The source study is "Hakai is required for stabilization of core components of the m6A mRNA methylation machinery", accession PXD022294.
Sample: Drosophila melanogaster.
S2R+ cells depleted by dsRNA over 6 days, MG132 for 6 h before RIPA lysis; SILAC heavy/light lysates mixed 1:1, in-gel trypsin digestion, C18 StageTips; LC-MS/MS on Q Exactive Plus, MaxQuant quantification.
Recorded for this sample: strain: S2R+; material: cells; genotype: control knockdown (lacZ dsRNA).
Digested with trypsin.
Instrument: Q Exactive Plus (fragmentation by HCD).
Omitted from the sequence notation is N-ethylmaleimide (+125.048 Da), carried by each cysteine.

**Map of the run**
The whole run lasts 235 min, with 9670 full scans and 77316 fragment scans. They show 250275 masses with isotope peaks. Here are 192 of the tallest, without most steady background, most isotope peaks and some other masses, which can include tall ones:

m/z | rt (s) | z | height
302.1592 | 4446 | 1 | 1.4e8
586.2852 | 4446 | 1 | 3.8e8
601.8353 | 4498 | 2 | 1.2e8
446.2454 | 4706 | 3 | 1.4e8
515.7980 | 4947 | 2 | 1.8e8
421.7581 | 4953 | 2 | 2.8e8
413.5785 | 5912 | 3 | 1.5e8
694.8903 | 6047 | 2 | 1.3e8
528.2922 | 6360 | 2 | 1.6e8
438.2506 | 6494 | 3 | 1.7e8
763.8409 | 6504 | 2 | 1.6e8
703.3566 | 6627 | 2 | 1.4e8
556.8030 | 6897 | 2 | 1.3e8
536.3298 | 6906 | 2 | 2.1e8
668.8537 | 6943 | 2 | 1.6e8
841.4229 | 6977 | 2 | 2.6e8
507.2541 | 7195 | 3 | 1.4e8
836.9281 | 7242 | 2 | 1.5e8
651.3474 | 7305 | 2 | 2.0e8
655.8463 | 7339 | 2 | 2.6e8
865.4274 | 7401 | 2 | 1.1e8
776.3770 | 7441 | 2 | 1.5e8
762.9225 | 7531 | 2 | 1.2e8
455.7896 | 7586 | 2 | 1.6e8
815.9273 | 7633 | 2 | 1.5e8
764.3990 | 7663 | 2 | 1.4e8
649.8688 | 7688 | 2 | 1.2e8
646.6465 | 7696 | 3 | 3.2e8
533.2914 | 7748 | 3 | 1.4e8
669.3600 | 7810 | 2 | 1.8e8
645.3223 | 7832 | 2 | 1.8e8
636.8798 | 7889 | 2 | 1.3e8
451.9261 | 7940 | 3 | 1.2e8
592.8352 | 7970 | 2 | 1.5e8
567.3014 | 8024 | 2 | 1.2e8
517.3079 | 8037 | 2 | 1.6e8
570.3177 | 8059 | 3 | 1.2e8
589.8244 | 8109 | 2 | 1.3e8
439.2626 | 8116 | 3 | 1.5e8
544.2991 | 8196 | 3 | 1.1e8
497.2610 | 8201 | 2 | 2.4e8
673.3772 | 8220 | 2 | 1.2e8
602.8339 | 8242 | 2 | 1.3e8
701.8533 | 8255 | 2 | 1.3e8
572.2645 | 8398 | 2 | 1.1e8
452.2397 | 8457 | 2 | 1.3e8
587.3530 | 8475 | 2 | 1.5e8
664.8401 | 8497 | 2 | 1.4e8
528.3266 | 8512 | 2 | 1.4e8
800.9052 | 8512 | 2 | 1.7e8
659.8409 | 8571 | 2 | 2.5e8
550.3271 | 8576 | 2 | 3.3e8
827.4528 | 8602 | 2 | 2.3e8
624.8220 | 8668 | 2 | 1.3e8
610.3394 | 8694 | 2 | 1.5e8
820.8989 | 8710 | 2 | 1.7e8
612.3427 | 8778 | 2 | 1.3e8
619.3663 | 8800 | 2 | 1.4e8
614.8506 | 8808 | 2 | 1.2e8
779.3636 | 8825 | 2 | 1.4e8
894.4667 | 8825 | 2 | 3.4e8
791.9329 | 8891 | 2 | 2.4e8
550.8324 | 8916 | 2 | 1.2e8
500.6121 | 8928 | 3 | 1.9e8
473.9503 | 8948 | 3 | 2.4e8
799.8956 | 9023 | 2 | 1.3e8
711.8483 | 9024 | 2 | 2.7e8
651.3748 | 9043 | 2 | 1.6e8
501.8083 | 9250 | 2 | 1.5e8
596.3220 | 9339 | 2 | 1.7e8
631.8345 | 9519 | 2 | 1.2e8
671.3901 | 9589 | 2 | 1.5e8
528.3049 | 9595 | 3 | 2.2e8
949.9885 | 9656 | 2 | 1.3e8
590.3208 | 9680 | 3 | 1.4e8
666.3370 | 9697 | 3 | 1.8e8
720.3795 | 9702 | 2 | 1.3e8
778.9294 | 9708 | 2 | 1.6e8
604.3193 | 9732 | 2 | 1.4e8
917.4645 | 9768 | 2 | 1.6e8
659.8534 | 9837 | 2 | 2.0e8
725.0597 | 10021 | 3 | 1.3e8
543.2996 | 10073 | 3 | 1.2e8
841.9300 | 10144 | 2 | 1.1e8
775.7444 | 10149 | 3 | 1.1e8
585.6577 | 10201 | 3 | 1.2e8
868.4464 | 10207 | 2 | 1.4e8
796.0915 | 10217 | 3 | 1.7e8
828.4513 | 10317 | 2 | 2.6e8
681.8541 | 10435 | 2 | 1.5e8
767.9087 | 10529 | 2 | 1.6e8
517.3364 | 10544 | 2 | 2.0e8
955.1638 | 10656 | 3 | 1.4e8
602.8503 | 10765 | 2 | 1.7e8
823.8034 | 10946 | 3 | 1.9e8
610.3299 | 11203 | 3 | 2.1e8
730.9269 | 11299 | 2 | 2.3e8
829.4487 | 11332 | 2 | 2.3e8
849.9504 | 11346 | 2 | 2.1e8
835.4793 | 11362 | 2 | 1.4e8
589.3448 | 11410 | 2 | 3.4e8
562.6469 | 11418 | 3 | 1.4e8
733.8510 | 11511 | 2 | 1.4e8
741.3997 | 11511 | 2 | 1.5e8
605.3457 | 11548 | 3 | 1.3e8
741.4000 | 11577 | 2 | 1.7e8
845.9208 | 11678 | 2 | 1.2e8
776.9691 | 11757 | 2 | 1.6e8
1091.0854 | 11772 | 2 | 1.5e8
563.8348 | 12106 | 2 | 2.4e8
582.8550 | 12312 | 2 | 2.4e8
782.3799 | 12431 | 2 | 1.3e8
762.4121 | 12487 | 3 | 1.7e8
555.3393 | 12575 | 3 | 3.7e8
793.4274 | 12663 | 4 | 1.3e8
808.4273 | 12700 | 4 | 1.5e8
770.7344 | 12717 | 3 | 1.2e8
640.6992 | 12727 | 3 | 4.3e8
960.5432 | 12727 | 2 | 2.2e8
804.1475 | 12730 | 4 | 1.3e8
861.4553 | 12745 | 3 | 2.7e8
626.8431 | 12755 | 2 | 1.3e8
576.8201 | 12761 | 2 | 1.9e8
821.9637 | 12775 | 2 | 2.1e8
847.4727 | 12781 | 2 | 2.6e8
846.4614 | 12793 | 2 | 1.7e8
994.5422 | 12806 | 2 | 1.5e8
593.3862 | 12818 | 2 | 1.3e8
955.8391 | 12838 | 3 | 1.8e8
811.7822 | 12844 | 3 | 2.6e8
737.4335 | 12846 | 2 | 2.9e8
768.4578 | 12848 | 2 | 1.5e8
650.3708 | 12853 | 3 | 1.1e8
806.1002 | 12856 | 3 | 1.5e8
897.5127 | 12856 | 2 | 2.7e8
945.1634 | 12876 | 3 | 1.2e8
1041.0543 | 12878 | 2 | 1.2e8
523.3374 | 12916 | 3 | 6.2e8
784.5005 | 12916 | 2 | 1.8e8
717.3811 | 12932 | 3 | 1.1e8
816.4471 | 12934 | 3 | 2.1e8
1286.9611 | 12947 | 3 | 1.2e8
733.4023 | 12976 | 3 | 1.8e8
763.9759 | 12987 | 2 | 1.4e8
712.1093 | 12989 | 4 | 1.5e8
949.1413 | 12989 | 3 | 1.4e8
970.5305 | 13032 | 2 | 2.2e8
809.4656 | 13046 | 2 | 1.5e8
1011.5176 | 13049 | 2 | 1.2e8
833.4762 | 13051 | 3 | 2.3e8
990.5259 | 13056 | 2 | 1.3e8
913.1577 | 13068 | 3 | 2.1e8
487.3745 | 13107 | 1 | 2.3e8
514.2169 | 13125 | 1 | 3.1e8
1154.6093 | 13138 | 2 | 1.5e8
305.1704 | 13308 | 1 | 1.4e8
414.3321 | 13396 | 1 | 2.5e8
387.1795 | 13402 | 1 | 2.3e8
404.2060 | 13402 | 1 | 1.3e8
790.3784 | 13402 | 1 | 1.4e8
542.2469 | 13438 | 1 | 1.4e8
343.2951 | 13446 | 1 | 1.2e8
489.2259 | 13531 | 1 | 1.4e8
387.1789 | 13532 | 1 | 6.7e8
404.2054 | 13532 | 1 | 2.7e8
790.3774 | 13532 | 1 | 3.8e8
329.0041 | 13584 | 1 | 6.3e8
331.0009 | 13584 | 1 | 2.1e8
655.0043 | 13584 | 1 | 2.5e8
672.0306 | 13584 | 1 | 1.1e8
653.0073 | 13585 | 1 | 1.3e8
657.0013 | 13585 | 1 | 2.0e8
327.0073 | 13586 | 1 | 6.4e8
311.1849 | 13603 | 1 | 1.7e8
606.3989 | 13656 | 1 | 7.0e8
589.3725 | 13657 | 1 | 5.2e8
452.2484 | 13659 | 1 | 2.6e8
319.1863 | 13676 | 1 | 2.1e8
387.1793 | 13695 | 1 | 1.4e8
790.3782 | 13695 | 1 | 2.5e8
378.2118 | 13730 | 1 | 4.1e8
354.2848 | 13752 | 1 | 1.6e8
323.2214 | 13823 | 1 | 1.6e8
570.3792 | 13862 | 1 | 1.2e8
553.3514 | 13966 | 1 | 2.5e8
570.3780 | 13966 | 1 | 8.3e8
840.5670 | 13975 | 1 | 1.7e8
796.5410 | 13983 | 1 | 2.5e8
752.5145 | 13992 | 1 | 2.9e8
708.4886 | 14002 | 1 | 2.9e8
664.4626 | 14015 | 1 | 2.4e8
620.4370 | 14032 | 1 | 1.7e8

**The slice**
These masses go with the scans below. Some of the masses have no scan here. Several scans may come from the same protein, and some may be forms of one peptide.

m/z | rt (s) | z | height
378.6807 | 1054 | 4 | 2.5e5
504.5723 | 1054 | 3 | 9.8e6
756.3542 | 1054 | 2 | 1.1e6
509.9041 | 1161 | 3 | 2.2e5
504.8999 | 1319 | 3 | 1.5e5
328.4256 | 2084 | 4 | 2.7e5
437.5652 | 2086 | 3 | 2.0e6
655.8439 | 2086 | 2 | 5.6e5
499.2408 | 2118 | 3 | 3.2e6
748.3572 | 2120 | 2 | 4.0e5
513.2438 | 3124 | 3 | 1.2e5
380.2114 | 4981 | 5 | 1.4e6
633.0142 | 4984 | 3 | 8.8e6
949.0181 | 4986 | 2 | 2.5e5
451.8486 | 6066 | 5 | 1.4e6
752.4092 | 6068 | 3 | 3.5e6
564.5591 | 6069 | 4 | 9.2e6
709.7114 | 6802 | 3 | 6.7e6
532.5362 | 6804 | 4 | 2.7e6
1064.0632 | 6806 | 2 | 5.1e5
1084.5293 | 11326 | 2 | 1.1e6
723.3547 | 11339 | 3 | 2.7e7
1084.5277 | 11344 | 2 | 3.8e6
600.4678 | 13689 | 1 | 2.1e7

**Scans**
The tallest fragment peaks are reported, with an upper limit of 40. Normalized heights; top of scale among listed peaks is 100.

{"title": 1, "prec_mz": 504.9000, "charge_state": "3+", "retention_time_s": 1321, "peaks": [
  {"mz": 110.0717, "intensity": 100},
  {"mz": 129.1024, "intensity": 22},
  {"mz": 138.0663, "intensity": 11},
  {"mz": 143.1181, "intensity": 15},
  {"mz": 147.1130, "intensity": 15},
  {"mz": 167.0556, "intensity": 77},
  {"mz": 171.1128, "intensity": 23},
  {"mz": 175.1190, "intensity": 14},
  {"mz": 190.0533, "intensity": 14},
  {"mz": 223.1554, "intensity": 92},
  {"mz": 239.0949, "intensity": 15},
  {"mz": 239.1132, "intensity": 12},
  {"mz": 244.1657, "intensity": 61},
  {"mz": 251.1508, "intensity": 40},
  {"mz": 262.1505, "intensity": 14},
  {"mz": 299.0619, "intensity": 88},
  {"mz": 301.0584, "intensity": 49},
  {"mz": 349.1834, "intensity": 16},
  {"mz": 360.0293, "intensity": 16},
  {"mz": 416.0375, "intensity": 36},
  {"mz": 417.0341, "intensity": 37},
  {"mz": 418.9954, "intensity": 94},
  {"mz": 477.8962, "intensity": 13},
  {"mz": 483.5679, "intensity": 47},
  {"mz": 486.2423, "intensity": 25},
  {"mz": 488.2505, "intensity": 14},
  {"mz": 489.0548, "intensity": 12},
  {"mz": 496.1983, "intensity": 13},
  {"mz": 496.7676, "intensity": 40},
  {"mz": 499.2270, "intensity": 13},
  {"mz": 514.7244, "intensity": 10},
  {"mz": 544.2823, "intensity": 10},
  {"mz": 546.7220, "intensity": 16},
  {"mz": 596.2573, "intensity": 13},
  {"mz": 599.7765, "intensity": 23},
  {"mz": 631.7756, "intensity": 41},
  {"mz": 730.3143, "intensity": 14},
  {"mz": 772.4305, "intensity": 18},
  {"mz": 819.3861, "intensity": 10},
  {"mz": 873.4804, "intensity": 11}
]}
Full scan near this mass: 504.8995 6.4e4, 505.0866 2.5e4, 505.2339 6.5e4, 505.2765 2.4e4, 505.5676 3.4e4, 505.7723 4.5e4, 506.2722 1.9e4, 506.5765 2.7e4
Peaks accounted for:
imm(H) 110.0717
y1 175.1190
a2 223.1554
b2 251.1508
y2 262.1505
y3 349.1834
p-CH4SO+++ 483.5679
y4 486.2423
y8++ 496.1983
p-NH3+++ 499.2270
y9-CH4SO++ 514.7244
y9++ 546.7220
y10++ 596.2573
y11-CH4SO++ 599.7765
y11++ 631.7756
y6 730.3143
Match: HIAVTNM[+15.9949]N[+0.9840]EHSSR - probable

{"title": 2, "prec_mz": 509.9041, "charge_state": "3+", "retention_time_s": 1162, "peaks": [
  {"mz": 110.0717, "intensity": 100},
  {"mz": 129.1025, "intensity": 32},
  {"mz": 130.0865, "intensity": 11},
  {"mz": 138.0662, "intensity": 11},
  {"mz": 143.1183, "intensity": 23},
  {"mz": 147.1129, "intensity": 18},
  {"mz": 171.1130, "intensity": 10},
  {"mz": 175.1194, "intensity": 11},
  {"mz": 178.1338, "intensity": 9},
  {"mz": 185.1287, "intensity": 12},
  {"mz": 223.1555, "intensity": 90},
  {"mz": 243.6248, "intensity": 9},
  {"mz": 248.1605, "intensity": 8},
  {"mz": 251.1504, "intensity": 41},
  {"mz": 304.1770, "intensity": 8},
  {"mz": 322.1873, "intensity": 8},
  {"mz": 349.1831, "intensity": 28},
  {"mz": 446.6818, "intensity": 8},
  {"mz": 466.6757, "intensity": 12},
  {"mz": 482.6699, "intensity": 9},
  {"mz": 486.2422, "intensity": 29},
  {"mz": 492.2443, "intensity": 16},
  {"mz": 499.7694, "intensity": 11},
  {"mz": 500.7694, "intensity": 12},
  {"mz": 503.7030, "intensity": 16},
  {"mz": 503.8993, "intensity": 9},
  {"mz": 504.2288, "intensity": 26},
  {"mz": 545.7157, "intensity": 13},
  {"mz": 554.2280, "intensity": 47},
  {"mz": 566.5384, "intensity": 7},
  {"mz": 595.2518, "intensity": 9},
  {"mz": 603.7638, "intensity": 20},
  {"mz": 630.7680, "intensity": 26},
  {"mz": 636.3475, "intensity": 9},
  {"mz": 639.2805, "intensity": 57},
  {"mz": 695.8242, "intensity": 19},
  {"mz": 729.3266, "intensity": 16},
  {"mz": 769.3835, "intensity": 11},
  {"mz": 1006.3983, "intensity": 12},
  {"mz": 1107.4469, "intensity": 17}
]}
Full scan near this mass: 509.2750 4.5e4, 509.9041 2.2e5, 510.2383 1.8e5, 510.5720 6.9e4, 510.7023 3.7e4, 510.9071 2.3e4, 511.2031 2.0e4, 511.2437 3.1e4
Relative to scan 1, the neutral mass is about 15.01 Da heavier. Recurring here: scan 1's b2, y1, y3 and y4. Shifted by that mass, divided by the ion's charge: that scan's y8++ to 503.7030, y9++ to 554.2280, y10++ to 603.7638, y11++ to 639.2805.
Peaks accounted for:
imm(H) 110.0717
int. AV-CO 143.1183
int. AV 171.1130
y1 175.1194
int. IA 185.1287
a2 223.1555
y4++ 243.6248
b2 251.1504
b3-H2O 304.1770
b3 322.1873
y3 349.1831
y7++ 446.6818
y4 486.2422
y8++ 503.7030
p-H2O+++ 503.8993
p-NH3+++ 504.2288
y9-NH3++ 545.7157
y9++ 554.2280
y10-NH3++ 595.2518
y10++ 603.7638
y11-NH3++ 630.7680
b6 636.3475
y11++ 639.2805
y12++ 695.8242
y6 729.3266
y8 1006.3983
y9 1107.4469
Match: HIAVTNM[+31.9898]NEHSSR - probable

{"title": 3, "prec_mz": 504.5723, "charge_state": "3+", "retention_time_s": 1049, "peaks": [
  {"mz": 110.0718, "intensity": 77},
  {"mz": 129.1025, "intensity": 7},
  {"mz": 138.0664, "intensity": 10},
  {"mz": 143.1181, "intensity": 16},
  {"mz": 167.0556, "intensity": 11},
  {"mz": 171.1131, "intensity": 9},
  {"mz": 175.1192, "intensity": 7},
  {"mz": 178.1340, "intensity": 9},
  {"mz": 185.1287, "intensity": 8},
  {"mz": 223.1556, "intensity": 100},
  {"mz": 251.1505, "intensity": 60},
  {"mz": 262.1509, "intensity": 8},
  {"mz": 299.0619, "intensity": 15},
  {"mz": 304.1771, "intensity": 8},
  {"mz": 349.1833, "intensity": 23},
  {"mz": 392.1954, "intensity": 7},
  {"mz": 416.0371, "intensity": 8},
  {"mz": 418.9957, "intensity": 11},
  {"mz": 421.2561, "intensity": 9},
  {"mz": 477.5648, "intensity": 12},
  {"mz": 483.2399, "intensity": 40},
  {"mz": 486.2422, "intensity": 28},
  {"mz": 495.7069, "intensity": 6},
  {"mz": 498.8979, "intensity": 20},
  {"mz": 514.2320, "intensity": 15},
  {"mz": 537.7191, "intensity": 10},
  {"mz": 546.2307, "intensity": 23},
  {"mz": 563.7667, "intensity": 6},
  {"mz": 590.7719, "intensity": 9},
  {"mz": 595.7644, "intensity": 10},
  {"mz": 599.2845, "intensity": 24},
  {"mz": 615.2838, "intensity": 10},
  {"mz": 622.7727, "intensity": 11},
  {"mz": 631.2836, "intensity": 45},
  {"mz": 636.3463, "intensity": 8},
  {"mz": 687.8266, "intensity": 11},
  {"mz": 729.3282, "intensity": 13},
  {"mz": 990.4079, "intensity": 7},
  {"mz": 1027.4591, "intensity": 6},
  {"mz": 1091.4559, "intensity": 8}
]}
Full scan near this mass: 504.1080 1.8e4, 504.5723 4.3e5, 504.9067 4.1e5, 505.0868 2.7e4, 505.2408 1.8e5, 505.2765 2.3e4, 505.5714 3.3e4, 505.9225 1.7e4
Against scan 1, the neutral mass is about 0.98 Da lighter. Recurring here: that scan's b2, y1, y2, y3 and y4. Moved by the same mass, divided by the ion's charge: scan 1's y6 to 729.3282, y8++ to 495.7069, y9++ to 546.2307, y10++ to 595.7644, y11++ to 631.2836.
Peaks accounted for:
imm(H) 110.0718
int. AV-CO 143.1181
int. AV 171.1131
y1 175.1192
int. IA 185.1287
a2 223.1556
b2 251.1505
y2 262.1509
b3-H2O 304.1771
y3 349.1833
b7++ 392.1954
b4 421.2561
p-CH4SO+++ 483.2399
y4 486.2422
y8++ 495.7069
p-NH3+++ 498.8979
y9-CH4SO++ 514.2320
y9-NH3++ 537.7191
y9++ 546.2307
y10-CH4SO++ 563.7667
y10++ 595.7644
y11-CH4SO++ 599.2845
y5 615.2838
y11-NH3++ 622.7727
y11++ 631.2836
b6 636.3463
y12++ 687.8266
y6 729.3282
y8 990.4079
y9-CH4SO 1027.4591
y9 1091.4559
Match: HIAVTNM[+15.9949]NEHSSR - confident

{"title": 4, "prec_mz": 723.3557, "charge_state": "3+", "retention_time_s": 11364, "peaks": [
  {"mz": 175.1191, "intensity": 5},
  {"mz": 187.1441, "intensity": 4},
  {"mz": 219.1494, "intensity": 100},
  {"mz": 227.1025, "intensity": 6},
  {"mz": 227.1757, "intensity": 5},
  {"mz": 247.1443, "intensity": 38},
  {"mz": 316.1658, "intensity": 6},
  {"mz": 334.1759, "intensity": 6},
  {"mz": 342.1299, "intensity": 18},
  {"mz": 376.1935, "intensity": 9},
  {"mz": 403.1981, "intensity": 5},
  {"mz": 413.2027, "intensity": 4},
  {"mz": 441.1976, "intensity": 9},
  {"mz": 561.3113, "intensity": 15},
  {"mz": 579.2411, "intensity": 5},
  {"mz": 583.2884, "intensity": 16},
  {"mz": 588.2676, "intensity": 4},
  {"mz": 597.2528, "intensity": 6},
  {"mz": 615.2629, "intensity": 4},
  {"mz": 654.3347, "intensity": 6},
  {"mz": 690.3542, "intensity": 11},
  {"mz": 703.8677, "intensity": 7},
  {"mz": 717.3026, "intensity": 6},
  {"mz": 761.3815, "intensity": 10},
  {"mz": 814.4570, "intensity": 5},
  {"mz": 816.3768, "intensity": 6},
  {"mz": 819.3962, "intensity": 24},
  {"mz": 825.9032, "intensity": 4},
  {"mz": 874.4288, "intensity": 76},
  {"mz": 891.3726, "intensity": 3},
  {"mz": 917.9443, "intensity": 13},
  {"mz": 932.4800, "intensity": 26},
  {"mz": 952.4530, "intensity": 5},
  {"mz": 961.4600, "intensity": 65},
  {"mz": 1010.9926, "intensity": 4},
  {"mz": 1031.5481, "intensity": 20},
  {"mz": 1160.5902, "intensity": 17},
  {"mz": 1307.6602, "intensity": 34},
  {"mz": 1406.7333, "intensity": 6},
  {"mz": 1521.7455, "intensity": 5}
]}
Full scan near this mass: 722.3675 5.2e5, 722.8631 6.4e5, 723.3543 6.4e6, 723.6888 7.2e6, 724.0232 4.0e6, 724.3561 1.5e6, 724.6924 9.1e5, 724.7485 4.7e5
Peaks accounted for:
y1 175.1191
a2 219.1494
int. PE 227.1025
b2 247.1443
b3-H2O 316.1658
b3 334.1759
int. PED 342.1299
y3 376.1935
b4-H2O 403.1981
int. PEDV 441.1976
y5 561.3113
int. PEDVF 588.2676
y11++ 654.3347
y6 690.3542
y12++ 703.8677
y13++ 761.3815
y7 819.3962
y14++ 825.9032
y15++ 874.4288
y16++ 917.9443
y8 932.4800
y17-H2O++ 952.4530
y17++ 961.4600
y18++ 1010.9926
y9 1031.5481
y10 1160.5902
y11 1307.6602
y12 1406.7333
y13 1521.7455
Match: FVSSPEDVFEVIEEGKSNR - confident

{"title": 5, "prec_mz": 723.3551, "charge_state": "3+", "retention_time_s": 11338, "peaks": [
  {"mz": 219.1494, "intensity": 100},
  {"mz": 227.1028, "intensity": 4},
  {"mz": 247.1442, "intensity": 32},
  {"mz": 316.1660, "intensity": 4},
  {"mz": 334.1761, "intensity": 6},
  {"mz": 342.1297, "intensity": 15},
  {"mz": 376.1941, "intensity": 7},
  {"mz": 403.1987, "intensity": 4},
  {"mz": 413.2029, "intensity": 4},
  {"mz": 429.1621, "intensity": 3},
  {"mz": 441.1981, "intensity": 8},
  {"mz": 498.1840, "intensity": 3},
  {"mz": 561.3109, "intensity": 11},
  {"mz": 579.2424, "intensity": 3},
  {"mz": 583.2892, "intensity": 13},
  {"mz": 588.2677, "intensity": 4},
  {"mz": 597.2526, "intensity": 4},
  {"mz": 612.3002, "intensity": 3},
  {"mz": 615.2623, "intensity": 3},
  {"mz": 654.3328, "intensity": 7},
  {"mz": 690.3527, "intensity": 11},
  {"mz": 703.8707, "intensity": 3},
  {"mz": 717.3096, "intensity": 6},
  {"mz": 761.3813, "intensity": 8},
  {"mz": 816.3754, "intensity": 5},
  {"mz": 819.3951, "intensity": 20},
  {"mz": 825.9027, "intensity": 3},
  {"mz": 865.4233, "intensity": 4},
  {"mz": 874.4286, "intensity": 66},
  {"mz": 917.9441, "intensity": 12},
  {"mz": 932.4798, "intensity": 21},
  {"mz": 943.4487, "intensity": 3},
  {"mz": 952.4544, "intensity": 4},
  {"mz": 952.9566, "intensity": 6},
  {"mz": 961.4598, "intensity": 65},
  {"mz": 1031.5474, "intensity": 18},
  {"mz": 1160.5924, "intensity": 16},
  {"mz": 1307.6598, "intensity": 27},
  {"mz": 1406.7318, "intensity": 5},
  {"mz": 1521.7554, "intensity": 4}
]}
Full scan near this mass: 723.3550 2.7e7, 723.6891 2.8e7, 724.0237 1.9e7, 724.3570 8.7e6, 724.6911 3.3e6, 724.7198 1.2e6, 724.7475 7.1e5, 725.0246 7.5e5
Same precursor as scan 4 and at about the same time. The peaks in common include scan 4's y12, y12++, y13, y13++, y14++, y15++, y16++ and y17++.
Peaks accounted for:
a2 219.1494
int. PE 227.1028
b2 247.1442
b3-H2O 316.1660
b3 334.1761
int. PED 342.1297
y3 376.1941
b4-H2O 403.1987
int. SPED 429.1621
int. PEDV 441.1981
y5 561.3109
int. PEDVF 588.2677
y16+++ 612.3002
y11++ 654.3328
y6 690.3527
y12++ 703.8707
int. PEDVFE 717.3096
y13++ 761.3813
y7 819.3951
y14++ 825.9027
y15-H2O++ 865.4233
y15++ 874.4286
y16++ 917.9441
y8 932.4798
y17-H2O++ 952.4544
y17-NH3++ 952.9566
y17++ 961.4598
y9 1031.5474
y10 1160.5924
y11 1307.6598
y12 1406.7318
y13 1521.7554
Match: FVSSPEDVFEVIEEGKSNR - confident

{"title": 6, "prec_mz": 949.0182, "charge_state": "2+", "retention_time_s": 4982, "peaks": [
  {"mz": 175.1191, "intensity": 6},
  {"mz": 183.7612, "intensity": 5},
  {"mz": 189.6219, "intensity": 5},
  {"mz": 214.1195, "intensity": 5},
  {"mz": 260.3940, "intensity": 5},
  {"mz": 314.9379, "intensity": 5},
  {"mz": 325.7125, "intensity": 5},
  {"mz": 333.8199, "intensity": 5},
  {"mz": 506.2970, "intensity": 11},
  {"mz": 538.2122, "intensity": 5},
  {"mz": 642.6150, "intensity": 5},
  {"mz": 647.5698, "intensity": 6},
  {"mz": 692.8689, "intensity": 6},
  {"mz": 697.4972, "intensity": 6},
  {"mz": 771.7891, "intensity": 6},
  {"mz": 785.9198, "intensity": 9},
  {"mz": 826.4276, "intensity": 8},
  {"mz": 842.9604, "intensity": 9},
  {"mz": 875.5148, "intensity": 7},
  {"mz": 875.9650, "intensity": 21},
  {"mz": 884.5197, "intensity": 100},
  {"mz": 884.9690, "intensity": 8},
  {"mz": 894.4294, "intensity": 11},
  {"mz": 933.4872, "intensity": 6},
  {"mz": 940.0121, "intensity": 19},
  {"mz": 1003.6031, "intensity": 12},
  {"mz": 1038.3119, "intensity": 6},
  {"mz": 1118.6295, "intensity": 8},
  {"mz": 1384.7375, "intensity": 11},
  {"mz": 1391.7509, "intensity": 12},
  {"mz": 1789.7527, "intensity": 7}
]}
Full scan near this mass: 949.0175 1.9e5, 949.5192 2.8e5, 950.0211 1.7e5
Peaks accounted for:
b2 214.1195
y4 506.2970
y11++ 692.8689
y13++ 785.9198
b14++ 826.4276
y7 875.5148
b15++ 875.9650
b8 894.4294
p-H2O++ 940.0121
y8 1003.6031
y9 1118.6295
y11 1384.7375
b12 1391.7509
Match: VNLSVHEDKNRVPYVK - confident

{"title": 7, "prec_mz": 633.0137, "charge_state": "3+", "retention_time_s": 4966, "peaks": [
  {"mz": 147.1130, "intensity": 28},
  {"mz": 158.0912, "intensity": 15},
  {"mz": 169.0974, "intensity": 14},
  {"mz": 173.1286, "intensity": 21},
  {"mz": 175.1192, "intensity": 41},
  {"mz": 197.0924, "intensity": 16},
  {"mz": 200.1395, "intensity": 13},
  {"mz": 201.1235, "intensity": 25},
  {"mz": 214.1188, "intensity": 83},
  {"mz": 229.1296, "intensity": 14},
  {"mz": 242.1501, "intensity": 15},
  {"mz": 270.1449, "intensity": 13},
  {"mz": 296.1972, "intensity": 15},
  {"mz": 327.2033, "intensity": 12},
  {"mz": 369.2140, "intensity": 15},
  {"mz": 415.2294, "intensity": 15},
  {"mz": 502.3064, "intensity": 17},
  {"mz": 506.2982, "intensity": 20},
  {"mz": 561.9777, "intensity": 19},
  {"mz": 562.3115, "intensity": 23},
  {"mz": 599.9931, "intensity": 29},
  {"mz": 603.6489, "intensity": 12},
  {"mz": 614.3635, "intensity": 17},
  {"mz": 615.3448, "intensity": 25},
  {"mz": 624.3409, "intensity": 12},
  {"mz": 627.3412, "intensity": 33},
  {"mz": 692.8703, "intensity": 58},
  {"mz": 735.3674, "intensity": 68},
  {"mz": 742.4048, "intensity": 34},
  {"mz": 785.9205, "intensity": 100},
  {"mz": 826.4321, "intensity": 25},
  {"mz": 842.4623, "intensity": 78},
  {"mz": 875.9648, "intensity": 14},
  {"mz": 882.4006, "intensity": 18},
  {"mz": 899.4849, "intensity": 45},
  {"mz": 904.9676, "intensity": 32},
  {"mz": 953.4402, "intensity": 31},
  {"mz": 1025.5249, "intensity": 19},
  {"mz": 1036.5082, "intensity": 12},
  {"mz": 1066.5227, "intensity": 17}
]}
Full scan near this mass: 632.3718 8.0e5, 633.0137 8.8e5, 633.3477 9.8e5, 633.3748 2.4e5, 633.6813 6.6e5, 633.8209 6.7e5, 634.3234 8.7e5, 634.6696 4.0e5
Same neutral mass as scan 6, at another charge and at about the same time. Recurring here: that scan's b2, b14++, b15++, y4, y11++ and y13++.
Peaks accounted for:
y1 147.1130
int. LS-CO 173.1286
b2-NH3 197.0924
int. LS 201.1235
b2 214.1188
b3 327.2033
y8++ 502.3064
y4 506.2982
y14+++ 561.9777
y14+++ 13C 562.3115
y15+++ 599.9931
y10++ 624.3409
p-NH3+++ 627.3412
y11++ 692.8703
y12++ 742.4048
y13++ 785.9205
b14++ 826.4321
y14++ 842.4623
b15++ 875.9648
y15++ 899.4849
Match: VNLSVHEDKNRVPYVK - confident

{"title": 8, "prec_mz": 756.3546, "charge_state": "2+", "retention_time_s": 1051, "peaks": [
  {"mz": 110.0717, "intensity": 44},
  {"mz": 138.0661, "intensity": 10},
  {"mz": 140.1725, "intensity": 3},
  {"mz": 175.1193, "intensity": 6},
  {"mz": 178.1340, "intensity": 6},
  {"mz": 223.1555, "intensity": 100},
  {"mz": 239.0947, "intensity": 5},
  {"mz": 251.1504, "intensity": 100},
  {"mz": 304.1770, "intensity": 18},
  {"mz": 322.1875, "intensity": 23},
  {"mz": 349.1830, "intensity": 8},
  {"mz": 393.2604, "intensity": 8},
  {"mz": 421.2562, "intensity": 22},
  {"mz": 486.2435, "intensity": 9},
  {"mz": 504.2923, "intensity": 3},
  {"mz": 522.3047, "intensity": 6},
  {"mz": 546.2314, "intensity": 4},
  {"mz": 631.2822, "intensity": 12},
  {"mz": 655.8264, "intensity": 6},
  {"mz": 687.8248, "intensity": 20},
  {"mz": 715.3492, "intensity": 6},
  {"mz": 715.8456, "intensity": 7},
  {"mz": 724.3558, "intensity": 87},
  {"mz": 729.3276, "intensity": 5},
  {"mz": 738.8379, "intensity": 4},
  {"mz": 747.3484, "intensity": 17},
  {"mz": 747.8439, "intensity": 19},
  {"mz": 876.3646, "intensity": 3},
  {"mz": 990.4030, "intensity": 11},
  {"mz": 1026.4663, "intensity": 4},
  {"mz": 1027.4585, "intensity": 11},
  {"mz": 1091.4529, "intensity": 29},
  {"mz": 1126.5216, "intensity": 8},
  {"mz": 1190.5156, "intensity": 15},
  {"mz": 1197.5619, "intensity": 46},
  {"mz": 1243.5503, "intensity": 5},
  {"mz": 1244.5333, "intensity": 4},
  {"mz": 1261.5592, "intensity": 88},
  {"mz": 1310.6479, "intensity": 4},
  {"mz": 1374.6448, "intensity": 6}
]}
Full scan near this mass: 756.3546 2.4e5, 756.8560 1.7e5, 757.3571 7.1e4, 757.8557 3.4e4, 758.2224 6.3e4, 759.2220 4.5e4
The same neutral mass as scan 3, at another charge and at about the same time. The peaks in common include scan 3's y3, y4, y6, y8, y9, y9++, y11++ and y12++.
Peaks accounted for:
imm(H) 110.0717
y1 175.1193
a2 223.1555
b2 251.1504
b3-H2O 304.1770
b3 322.1875
y3 349.1830
a4 393.2604
b4 421.2562
y4 486.2435
b5-H2O 504.2923
b5 522.3047
y9++ 546.2314
y11++ 631.2822
y12-CH4SO++ 655.8264
y12++ 687.8248
p-CH4SO++ 724.3558
y6 729.3276
p-H2O++ 747.3484
p-NH3++ 747.8439
y7 876.3646
y8 990.4030
b9 1026.4663
y9-CH4SO 1027.4585
y9 1091.4529
y10-CH4SO 1126.5216
y10 1190.5156
y11-CH4SO 1197.5619
y11-H2O 1243.5503
y11-NH3 1244.5333
y11 1261.5592
y12-CH4SO 1310.6479
y12 1374.6448
Match: HIAVTNM[+15.9949]NEHSSR - confident

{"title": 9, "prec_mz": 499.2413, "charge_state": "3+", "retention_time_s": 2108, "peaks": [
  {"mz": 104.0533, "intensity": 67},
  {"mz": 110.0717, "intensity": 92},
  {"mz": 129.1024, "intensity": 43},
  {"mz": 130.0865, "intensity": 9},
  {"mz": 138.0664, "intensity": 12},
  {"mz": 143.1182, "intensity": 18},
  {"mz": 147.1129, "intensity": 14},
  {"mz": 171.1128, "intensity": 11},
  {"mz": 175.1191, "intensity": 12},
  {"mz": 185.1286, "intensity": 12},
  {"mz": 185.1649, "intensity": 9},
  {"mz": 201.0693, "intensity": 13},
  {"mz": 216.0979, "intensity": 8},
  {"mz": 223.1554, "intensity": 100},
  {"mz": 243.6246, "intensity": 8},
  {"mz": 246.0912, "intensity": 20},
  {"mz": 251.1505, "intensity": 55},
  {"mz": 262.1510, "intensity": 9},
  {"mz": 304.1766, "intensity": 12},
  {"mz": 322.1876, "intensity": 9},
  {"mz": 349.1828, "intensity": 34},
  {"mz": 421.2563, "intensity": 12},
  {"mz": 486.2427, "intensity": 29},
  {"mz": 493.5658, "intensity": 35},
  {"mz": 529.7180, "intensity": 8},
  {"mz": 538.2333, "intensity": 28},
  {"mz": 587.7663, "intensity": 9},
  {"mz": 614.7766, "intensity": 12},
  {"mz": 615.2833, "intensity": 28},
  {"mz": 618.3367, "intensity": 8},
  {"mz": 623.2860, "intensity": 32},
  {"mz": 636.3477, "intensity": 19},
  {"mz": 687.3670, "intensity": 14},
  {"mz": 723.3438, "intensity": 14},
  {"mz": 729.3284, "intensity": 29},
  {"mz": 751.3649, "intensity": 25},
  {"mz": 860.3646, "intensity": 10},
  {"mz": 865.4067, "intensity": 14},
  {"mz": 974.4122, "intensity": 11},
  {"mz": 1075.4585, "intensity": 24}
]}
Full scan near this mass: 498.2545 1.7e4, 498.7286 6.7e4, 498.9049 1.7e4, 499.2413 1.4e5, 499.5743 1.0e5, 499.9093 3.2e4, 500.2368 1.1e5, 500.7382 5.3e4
Against scan 8, the neutral mass is about 15.99 Da lighter. Recurring here: scan 8's b2, b3, b4, y1, y3, y4 and y6. Moved by the same mass, divided by the ion's charge: that scan's y7 to 860.3646, y8 to 974.4122, y9 to 1075.4585, y9++ to 538.2333, y11++ to 623.2860.
Peaks accounted for:
imm(M) 104.0533
imm(H) 110.0717
int. AV-CO 143.1182
int. AV 171.1128
y1 175.1191
int. IA 185.1286
int. TN 216.0979
a2 223.1554
y4++ 243.6246
int. NM 246.0912
b2 251.1505
y2 262.1510
b3-H2O 304.1766
b3 322.1876
y3 349.1828
b4 421.2563
y4 486.2427
p-NH3+++ 493.5658
y9-NH3++ 529.7180
y9++ 538.2333
y10++ 587.7663
y11-NH3++ 614.7766
y5 615.2833
b6-H2O 618.3367
y11++ 623.2860
b6 636.3477
y6 729.3284
y7 860.3646
y8 974.4122
y9 1075.4585
Match: HIAVTNMNEHSSR - confident

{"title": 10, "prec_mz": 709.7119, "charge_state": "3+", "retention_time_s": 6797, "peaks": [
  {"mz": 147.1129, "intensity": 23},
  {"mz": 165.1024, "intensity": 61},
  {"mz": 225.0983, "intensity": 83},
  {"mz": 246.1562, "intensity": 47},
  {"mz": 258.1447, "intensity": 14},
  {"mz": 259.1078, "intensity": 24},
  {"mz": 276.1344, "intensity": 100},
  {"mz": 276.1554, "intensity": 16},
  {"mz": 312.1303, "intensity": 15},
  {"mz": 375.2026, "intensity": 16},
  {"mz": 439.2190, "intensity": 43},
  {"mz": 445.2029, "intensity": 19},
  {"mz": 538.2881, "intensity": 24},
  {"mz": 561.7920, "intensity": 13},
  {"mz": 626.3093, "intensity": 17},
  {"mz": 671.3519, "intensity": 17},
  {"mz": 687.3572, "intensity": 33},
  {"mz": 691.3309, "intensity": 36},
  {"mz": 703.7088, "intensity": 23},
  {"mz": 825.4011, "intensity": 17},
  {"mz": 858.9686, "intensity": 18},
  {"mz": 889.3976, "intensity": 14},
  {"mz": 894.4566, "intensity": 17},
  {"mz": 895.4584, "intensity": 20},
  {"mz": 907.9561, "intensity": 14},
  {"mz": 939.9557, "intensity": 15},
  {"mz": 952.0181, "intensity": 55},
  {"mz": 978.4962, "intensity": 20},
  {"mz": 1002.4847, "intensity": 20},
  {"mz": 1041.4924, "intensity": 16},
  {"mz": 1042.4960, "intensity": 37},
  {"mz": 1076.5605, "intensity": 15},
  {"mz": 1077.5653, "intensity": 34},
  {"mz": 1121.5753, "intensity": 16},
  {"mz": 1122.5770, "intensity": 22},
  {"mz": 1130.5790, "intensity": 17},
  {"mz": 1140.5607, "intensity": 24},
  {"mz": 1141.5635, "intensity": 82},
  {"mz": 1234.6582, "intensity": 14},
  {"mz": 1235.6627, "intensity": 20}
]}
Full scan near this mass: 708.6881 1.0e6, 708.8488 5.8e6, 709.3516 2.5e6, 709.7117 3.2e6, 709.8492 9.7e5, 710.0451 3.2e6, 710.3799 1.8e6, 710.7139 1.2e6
Peaks accounted for:
y1 147.1129
b2 225.0983
y2-NH3 258.1447
b3 312.1303
b6 671.3519
p-H2O+++ 703.7088
y14++ 858.9686
y16++ 952.0181
y8 1002.4847
y9 1130.5790
Match: SHSVFLINVKQENLENQK - probable

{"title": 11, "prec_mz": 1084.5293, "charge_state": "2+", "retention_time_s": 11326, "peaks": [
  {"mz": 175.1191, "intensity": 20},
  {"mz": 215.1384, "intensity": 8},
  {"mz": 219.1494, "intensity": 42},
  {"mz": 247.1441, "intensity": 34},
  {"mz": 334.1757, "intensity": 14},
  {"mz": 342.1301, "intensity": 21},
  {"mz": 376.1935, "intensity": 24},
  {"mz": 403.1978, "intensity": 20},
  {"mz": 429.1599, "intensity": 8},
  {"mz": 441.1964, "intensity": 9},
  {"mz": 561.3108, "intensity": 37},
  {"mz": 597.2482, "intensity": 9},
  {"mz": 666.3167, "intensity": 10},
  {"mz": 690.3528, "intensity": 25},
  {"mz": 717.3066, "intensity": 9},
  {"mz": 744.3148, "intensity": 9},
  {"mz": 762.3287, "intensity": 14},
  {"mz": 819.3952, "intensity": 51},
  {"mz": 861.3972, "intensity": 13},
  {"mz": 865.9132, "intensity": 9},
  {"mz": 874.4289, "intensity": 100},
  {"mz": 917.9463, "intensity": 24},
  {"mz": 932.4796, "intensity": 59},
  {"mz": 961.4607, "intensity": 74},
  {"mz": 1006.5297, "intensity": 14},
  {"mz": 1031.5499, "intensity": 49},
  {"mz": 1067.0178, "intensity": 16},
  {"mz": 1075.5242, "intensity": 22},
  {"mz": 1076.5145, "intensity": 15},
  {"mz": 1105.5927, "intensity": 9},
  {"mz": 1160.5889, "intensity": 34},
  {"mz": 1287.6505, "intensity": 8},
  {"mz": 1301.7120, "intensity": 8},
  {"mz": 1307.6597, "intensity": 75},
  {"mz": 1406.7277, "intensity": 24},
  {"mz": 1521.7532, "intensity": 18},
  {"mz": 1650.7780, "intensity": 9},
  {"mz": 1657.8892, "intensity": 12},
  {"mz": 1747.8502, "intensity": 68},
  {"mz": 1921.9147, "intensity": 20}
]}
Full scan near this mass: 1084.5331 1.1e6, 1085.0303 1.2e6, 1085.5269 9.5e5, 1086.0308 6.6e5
The same neutral mass as scan 5, in a different charge state and at about the same time. Recurring here: scan 5's y9, y10, y11, y12, y13, y15++, y16++ and y17++.
Peaks accounted for:
y1 175.1191
a2 219.1494
b2 247.1441
b3 334.1757
int. PED 342.1301
y3 376.1935
b4-H2O 403.1978
int. SPED 429.1599
int. PEDV 441.1964
y5 561.3108
y6 690.3528
int. PEDVFE 717.3066
b7-H2O 744.3148
b7 762.3287
y7 819.3952
b8 861.3972
y15-NH3++ 865.9132
y15++ 874.4289
y16++ 917.9463
y8 932.4796
y17++ 961.4607
y9 1031.5499
p-H2O++ 1075.5242
y10 1160.5889
y11 1307.6597
y12 1406.7277
y13 1521.7532
y15 1747.8502
y17 1921.9147
Match: FVSSPEDVFEVIEEGKSNR - confident

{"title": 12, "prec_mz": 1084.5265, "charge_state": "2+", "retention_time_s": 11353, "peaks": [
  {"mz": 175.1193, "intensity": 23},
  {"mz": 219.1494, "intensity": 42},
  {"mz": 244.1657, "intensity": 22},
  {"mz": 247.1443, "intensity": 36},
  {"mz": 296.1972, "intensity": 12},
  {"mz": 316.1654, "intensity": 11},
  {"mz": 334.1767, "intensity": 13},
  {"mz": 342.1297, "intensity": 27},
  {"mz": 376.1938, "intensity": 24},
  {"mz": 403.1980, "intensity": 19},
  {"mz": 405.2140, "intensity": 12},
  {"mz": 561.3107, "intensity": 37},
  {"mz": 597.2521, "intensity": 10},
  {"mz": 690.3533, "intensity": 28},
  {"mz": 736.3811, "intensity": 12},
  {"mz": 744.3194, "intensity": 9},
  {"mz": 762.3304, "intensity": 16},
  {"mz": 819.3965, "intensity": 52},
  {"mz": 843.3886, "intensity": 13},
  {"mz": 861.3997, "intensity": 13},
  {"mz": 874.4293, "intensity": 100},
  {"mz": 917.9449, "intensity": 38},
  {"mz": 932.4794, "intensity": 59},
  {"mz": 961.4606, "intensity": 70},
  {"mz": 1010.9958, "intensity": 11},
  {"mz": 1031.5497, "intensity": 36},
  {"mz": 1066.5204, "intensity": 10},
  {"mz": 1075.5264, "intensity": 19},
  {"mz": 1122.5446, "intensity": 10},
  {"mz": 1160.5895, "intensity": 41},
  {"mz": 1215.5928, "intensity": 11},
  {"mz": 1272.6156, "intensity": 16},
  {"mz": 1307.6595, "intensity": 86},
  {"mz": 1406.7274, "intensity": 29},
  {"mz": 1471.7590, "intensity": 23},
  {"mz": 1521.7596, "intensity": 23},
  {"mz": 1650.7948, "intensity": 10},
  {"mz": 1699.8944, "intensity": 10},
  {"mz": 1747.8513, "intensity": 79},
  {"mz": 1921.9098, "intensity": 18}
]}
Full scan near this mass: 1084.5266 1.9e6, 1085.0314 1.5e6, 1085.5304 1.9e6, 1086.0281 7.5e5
Same neutral mass as scan 5, in a different charge state and at about the same time. Recurring here: scan 5's y9, y10, y11, y12, y13, y15++, y16++ and y17++.
Peaks accounted for:
y1 175.1193
a2 219.1494
b2 247.1443
b3-H2O 316.1654
b3 334.1767
int. PED 342.1297
y3 376.1938
b4-H2O 403.1980
y5 561.3107
y6 690.3533
b7-H2O 744.3194
b7 762.3304
y7 819.3965
b8-H2O 843.3886
b8 861.3997
y15++ 874.4293
y16++ 917.9449
y8 932.4794
y17++ 961.4606
y18++ 1010.9958
y9 1031.5497
p-H2O++ 1075.5264
y10 1160.5895
y11 1307.6595
y12 1406.7274
y13 1521.7596
y14 1650.7948
y15 1747.8513
y17 1921.9098
Match: FVSSPEDVFEVIEEGKSNR - confident

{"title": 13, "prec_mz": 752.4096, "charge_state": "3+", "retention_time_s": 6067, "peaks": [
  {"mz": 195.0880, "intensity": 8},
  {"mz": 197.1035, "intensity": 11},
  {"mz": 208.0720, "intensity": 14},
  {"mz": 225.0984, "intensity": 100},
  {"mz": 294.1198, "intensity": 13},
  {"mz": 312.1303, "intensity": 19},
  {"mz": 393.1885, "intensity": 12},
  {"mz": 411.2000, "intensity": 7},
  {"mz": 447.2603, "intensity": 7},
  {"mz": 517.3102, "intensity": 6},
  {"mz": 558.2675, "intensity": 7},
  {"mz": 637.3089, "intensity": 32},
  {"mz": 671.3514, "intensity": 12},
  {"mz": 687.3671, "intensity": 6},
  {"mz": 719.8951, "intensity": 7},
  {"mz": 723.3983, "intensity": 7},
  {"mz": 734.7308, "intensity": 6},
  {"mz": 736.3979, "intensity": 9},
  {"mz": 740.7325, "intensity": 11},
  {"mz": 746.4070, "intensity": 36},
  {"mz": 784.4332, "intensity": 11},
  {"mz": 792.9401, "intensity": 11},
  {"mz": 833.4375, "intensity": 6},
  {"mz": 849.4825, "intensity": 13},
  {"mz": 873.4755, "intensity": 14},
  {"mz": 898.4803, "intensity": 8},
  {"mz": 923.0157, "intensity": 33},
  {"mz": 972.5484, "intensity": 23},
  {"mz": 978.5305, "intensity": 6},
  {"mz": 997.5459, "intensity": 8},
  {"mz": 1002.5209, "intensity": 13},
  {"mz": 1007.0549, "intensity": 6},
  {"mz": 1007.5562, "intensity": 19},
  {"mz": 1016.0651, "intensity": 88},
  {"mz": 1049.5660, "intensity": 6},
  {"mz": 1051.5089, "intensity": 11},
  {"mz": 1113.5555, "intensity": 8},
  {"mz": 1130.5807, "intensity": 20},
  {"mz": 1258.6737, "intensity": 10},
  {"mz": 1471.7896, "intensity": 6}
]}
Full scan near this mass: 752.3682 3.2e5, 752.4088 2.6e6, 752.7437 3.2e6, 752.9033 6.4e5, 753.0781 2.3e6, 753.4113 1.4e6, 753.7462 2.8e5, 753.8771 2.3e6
Compared with scan 10, this peptide measures about 128.09 Da heavier. Shared peaks include that scan's b2, b3 and b6. Moved by the same mass, divided by the ion's charge: that scan's y8 to 1130.5807 (y9 here), y9 to 1258.6737 (y10 here), y14++ to 923.0157 (y15++ here), y16++ to 1016.0651 (y17++ here).
Peaks accounted for:
a2 197.1035
b2 225.0984
b3-H2O 294.1198
b3 312.1303
b4-H2O 393.1885
b4 411.2000
int. SVFL 447.2603
y4 517.3102
b5 558.2675
b6 671.3514
y18+++ 723.3983
y12++ 736.3979
p-H2O+++ 746.4070
b7 784.4332
y13++ 792.9401
y14++ 849.4825
y7 873.4755
b8 898.4803
y15++ 923.0157
y16++ 972.5484
b9 997.5459
y8 1002.5209
y17-H2O++ 1007.0549
y17-NH3++ 1007.5562
y17++ 1016.0651
y9-NH3 1113.5555
y9 1130.5807
y10 1258.6737
y12 1471.7896
Match: SHSVFLINVKQENLENQKK - confident

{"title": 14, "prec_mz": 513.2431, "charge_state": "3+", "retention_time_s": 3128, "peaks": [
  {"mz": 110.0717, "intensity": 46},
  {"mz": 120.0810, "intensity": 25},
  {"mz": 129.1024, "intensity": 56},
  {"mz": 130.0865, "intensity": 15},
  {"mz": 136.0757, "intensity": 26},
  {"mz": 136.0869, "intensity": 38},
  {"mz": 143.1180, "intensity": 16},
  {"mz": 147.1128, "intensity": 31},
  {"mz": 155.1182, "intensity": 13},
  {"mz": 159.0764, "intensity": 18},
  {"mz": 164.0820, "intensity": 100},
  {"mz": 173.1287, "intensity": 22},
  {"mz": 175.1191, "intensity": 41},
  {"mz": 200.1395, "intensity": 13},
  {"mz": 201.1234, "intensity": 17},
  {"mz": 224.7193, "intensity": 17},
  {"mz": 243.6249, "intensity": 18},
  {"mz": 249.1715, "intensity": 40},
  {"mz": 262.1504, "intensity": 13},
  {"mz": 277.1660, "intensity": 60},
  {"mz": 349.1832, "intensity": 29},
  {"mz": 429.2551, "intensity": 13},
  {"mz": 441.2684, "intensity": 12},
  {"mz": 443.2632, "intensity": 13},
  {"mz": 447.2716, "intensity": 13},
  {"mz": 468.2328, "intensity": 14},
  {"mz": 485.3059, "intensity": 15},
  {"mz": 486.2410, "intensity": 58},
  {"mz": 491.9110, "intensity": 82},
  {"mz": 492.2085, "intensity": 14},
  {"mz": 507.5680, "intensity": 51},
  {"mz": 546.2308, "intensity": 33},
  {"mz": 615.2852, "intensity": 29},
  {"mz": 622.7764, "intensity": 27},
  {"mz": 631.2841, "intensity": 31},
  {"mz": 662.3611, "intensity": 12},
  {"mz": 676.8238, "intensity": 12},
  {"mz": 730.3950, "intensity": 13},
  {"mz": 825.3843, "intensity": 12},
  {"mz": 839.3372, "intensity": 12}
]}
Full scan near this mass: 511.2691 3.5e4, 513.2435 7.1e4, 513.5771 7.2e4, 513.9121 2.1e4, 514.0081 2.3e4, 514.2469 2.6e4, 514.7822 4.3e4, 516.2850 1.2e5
Compared with scan 3, this peptide measures about 26.01 Da heavier. Recurring here: scan 3's y1, y2, y3, y4, y5, y9++ and y11++. Shifted by that mass: that scan's b2 to 277.1660, b4 to 447.2716, b6 to 662.3611.
Peaks accounted for:
imm(H) 110.0717
a1 136.0869
b1 164.0820
int. VT-CO 173.1287
y1 175.1191
int. VT 201.1234
y4++ 243.6249
a2 249.1715
y2 262.1504
b2 277.1660
y3 349.1832
b4 447.2716
y4-H2O 468.2328
y4 486.2410
p-CH4SO+++ 491.9110
p-NH3+++ 507.5680
y9++ 546.2308
y5 615.2852
y11-NH3++ 622.7764
y11++ 631.2841
b6 662.3611
Match: [+26.0157]-HIAVTNM[+15.9949]NEHSSR - probable

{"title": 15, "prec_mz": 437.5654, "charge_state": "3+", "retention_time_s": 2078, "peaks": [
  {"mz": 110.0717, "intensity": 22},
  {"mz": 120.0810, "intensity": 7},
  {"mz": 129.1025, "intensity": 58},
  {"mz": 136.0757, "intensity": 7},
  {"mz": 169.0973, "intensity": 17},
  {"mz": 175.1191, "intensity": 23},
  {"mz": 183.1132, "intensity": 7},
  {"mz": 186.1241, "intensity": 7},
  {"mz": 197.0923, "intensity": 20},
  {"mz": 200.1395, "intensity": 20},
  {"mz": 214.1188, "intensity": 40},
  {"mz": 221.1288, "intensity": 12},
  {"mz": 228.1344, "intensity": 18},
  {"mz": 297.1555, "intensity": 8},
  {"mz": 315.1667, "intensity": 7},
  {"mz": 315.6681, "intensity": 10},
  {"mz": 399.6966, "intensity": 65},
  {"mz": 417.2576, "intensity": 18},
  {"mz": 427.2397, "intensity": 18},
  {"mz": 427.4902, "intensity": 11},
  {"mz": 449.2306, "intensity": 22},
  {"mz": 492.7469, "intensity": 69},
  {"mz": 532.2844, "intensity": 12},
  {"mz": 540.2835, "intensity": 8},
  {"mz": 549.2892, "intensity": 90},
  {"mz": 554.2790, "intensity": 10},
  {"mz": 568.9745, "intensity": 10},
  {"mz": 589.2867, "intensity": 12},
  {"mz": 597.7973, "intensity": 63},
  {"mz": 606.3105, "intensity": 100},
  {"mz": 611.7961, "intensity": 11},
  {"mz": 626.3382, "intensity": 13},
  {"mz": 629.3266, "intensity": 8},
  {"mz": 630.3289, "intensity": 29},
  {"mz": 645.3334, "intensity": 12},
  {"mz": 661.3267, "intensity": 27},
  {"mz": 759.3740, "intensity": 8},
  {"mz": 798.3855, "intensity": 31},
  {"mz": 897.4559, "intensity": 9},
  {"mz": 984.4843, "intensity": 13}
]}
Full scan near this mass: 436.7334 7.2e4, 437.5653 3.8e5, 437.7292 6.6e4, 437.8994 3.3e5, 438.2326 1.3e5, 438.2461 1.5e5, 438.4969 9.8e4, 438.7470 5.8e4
Compared with scan 7, the neutral mass is about 586.34 Da lighter. The peaks in common include scan 7's b2. Moved by the same mass, divided by the ion's charge: scan 7's y11++ to 399.6966 (y6++ here), y12++ to 449.2306 (y7++ here), y13++ to 492.7469 (y8++ here), y14++ to 549.2892 (y9++ here), y15++ to 606.3105 (y10++ here).
Peaks accounted for:
imm(H) 110.0717
y1 175.1191
a2 186.1241
b2-NH3 197.0923
int. NL-CO 200.1395
b2 214.1188
int. NL 228.1344
int. NLS-H2O 297.1555
int. NLS 315.1667
y6++ 399.6966
y3 417.2576
y7++ 449.2306
y8++ 492.7469
y4 532.2844
y9-H2O++ 540.2835
y9++ 549.2892
y10-NH3++ 597.7973
y10++ 606.3105
y5 661.3267
y6 798.3855
y7 897.4559
y8 984.4843
Match: VNLSVHEDKNR - confident

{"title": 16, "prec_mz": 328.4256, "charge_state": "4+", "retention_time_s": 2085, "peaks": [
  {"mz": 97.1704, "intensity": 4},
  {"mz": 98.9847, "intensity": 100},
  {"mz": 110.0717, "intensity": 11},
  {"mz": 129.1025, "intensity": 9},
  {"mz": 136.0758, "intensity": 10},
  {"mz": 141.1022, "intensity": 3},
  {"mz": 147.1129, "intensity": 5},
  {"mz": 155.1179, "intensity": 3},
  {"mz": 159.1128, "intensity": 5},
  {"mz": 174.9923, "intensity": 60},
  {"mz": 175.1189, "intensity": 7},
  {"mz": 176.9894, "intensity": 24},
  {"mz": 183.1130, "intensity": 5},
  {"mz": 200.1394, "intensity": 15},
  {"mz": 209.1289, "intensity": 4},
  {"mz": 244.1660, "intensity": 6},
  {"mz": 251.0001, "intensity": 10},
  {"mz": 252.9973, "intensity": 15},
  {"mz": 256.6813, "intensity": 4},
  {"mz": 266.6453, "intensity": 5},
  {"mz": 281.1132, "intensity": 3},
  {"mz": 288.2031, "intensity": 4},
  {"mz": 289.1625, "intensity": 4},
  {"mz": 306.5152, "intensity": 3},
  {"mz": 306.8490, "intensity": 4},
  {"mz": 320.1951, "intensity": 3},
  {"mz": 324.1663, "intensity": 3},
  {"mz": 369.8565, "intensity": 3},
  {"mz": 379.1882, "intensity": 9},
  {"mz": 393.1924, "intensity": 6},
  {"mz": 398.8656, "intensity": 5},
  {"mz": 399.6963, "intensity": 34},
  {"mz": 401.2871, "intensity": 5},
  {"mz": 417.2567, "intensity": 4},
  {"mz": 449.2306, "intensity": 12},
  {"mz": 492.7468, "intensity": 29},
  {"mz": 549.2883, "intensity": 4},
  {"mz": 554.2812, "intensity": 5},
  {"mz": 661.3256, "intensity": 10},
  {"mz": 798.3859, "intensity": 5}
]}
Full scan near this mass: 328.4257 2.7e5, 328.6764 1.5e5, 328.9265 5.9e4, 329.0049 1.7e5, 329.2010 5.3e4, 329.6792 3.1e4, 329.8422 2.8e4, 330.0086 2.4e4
Same neutral mass as scan 15, in a different charge state and at about the same time. Shared peaks include scan 15's y1, y3, y5, y6, y6++, y7++, y8++ and y9++.
Peaks accounted for:
imm(H) 110.0717
y1 175.1189
y3++ 209.1289
y4++ 266.6453
y2 289.1625
p-NH3++++ 324.1663
y6++ 399.6963
y3 417.2567
y7++ 449.2306
y8++ 492.7468
y9++ 549.2883
y5 661.3256
y6 798.3859
Match: VNLSVHEDKNR - confident

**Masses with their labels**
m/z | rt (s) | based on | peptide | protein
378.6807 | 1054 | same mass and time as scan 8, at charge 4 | HIAVTNM[+15.9949]NEHSSR | Khc
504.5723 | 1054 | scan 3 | HIAVTNM[+15.9949]NEHSSR | Khc
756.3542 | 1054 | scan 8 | HIAVTNM[+15.9949]NEHSSR | Khc
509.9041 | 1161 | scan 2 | HIAVTNM[+31.9898]NEHSSR | Khc
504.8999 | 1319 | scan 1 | HIAVTNM[+15.9949]N[+0.9840]EHSSR | Khc
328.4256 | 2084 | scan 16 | VNLSVHEDKNR | Khc
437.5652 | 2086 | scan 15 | VNLSVHEDKNR | Khc
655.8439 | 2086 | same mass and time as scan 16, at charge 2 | VNLSVHEDKNR | Khc
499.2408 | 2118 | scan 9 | HIAVTNMNEHSSR | Khc
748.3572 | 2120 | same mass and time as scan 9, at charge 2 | HIAVTNMNEHSSR | Khc
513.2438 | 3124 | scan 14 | [+26.0157]-HIAVTNM[+15.9949]NEHSSR | Khc
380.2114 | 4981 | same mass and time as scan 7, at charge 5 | VNLSVHEDKNRVPYVK | Khc
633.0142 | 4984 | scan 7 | VNLSVHEDKNRVPYVK | Khc
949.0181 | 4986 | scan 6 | VNLSVHEDKNRVPYVK | Khc
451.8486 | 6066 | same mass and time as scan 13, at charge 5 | SHSVFLINVKQENLENQKK | Khc
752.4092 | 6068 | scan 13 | SHSVFLINVKQENLENQKK | Khc
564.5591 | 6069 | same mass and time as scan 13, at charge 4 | SHSVFLINVKQENLENQKK | Khc
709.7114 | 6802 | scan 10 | SHSVFLINVKQENLENQK | Khc
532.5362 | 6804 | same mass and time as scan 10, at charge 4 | SHSVFLINVKQENLENQK | Khc
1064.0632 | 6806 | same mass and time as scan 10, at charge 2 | SHSVFLINVKQENLENQK | Khc
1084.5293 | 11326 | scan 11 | FVSSPEDVFEVIEEGKSNR | Khc
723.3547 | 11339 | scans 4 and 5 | FVSSPEDVFEVIEEGKSNR | Khc
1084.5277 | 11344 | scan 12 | FVSSPEDVFEVIEEGKSNR | Khc
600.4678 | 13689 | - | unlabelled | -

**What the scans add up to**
- Scans 1, 2, 3, 4, 5, 6, 7, 8, 9, 10, 11, 12, 13, 14, 15 and 16: 6 peptides of Kinesin heavy chain (Khc, P17210). These scans cover residues 158-173 and 179-229 of its 975 residues.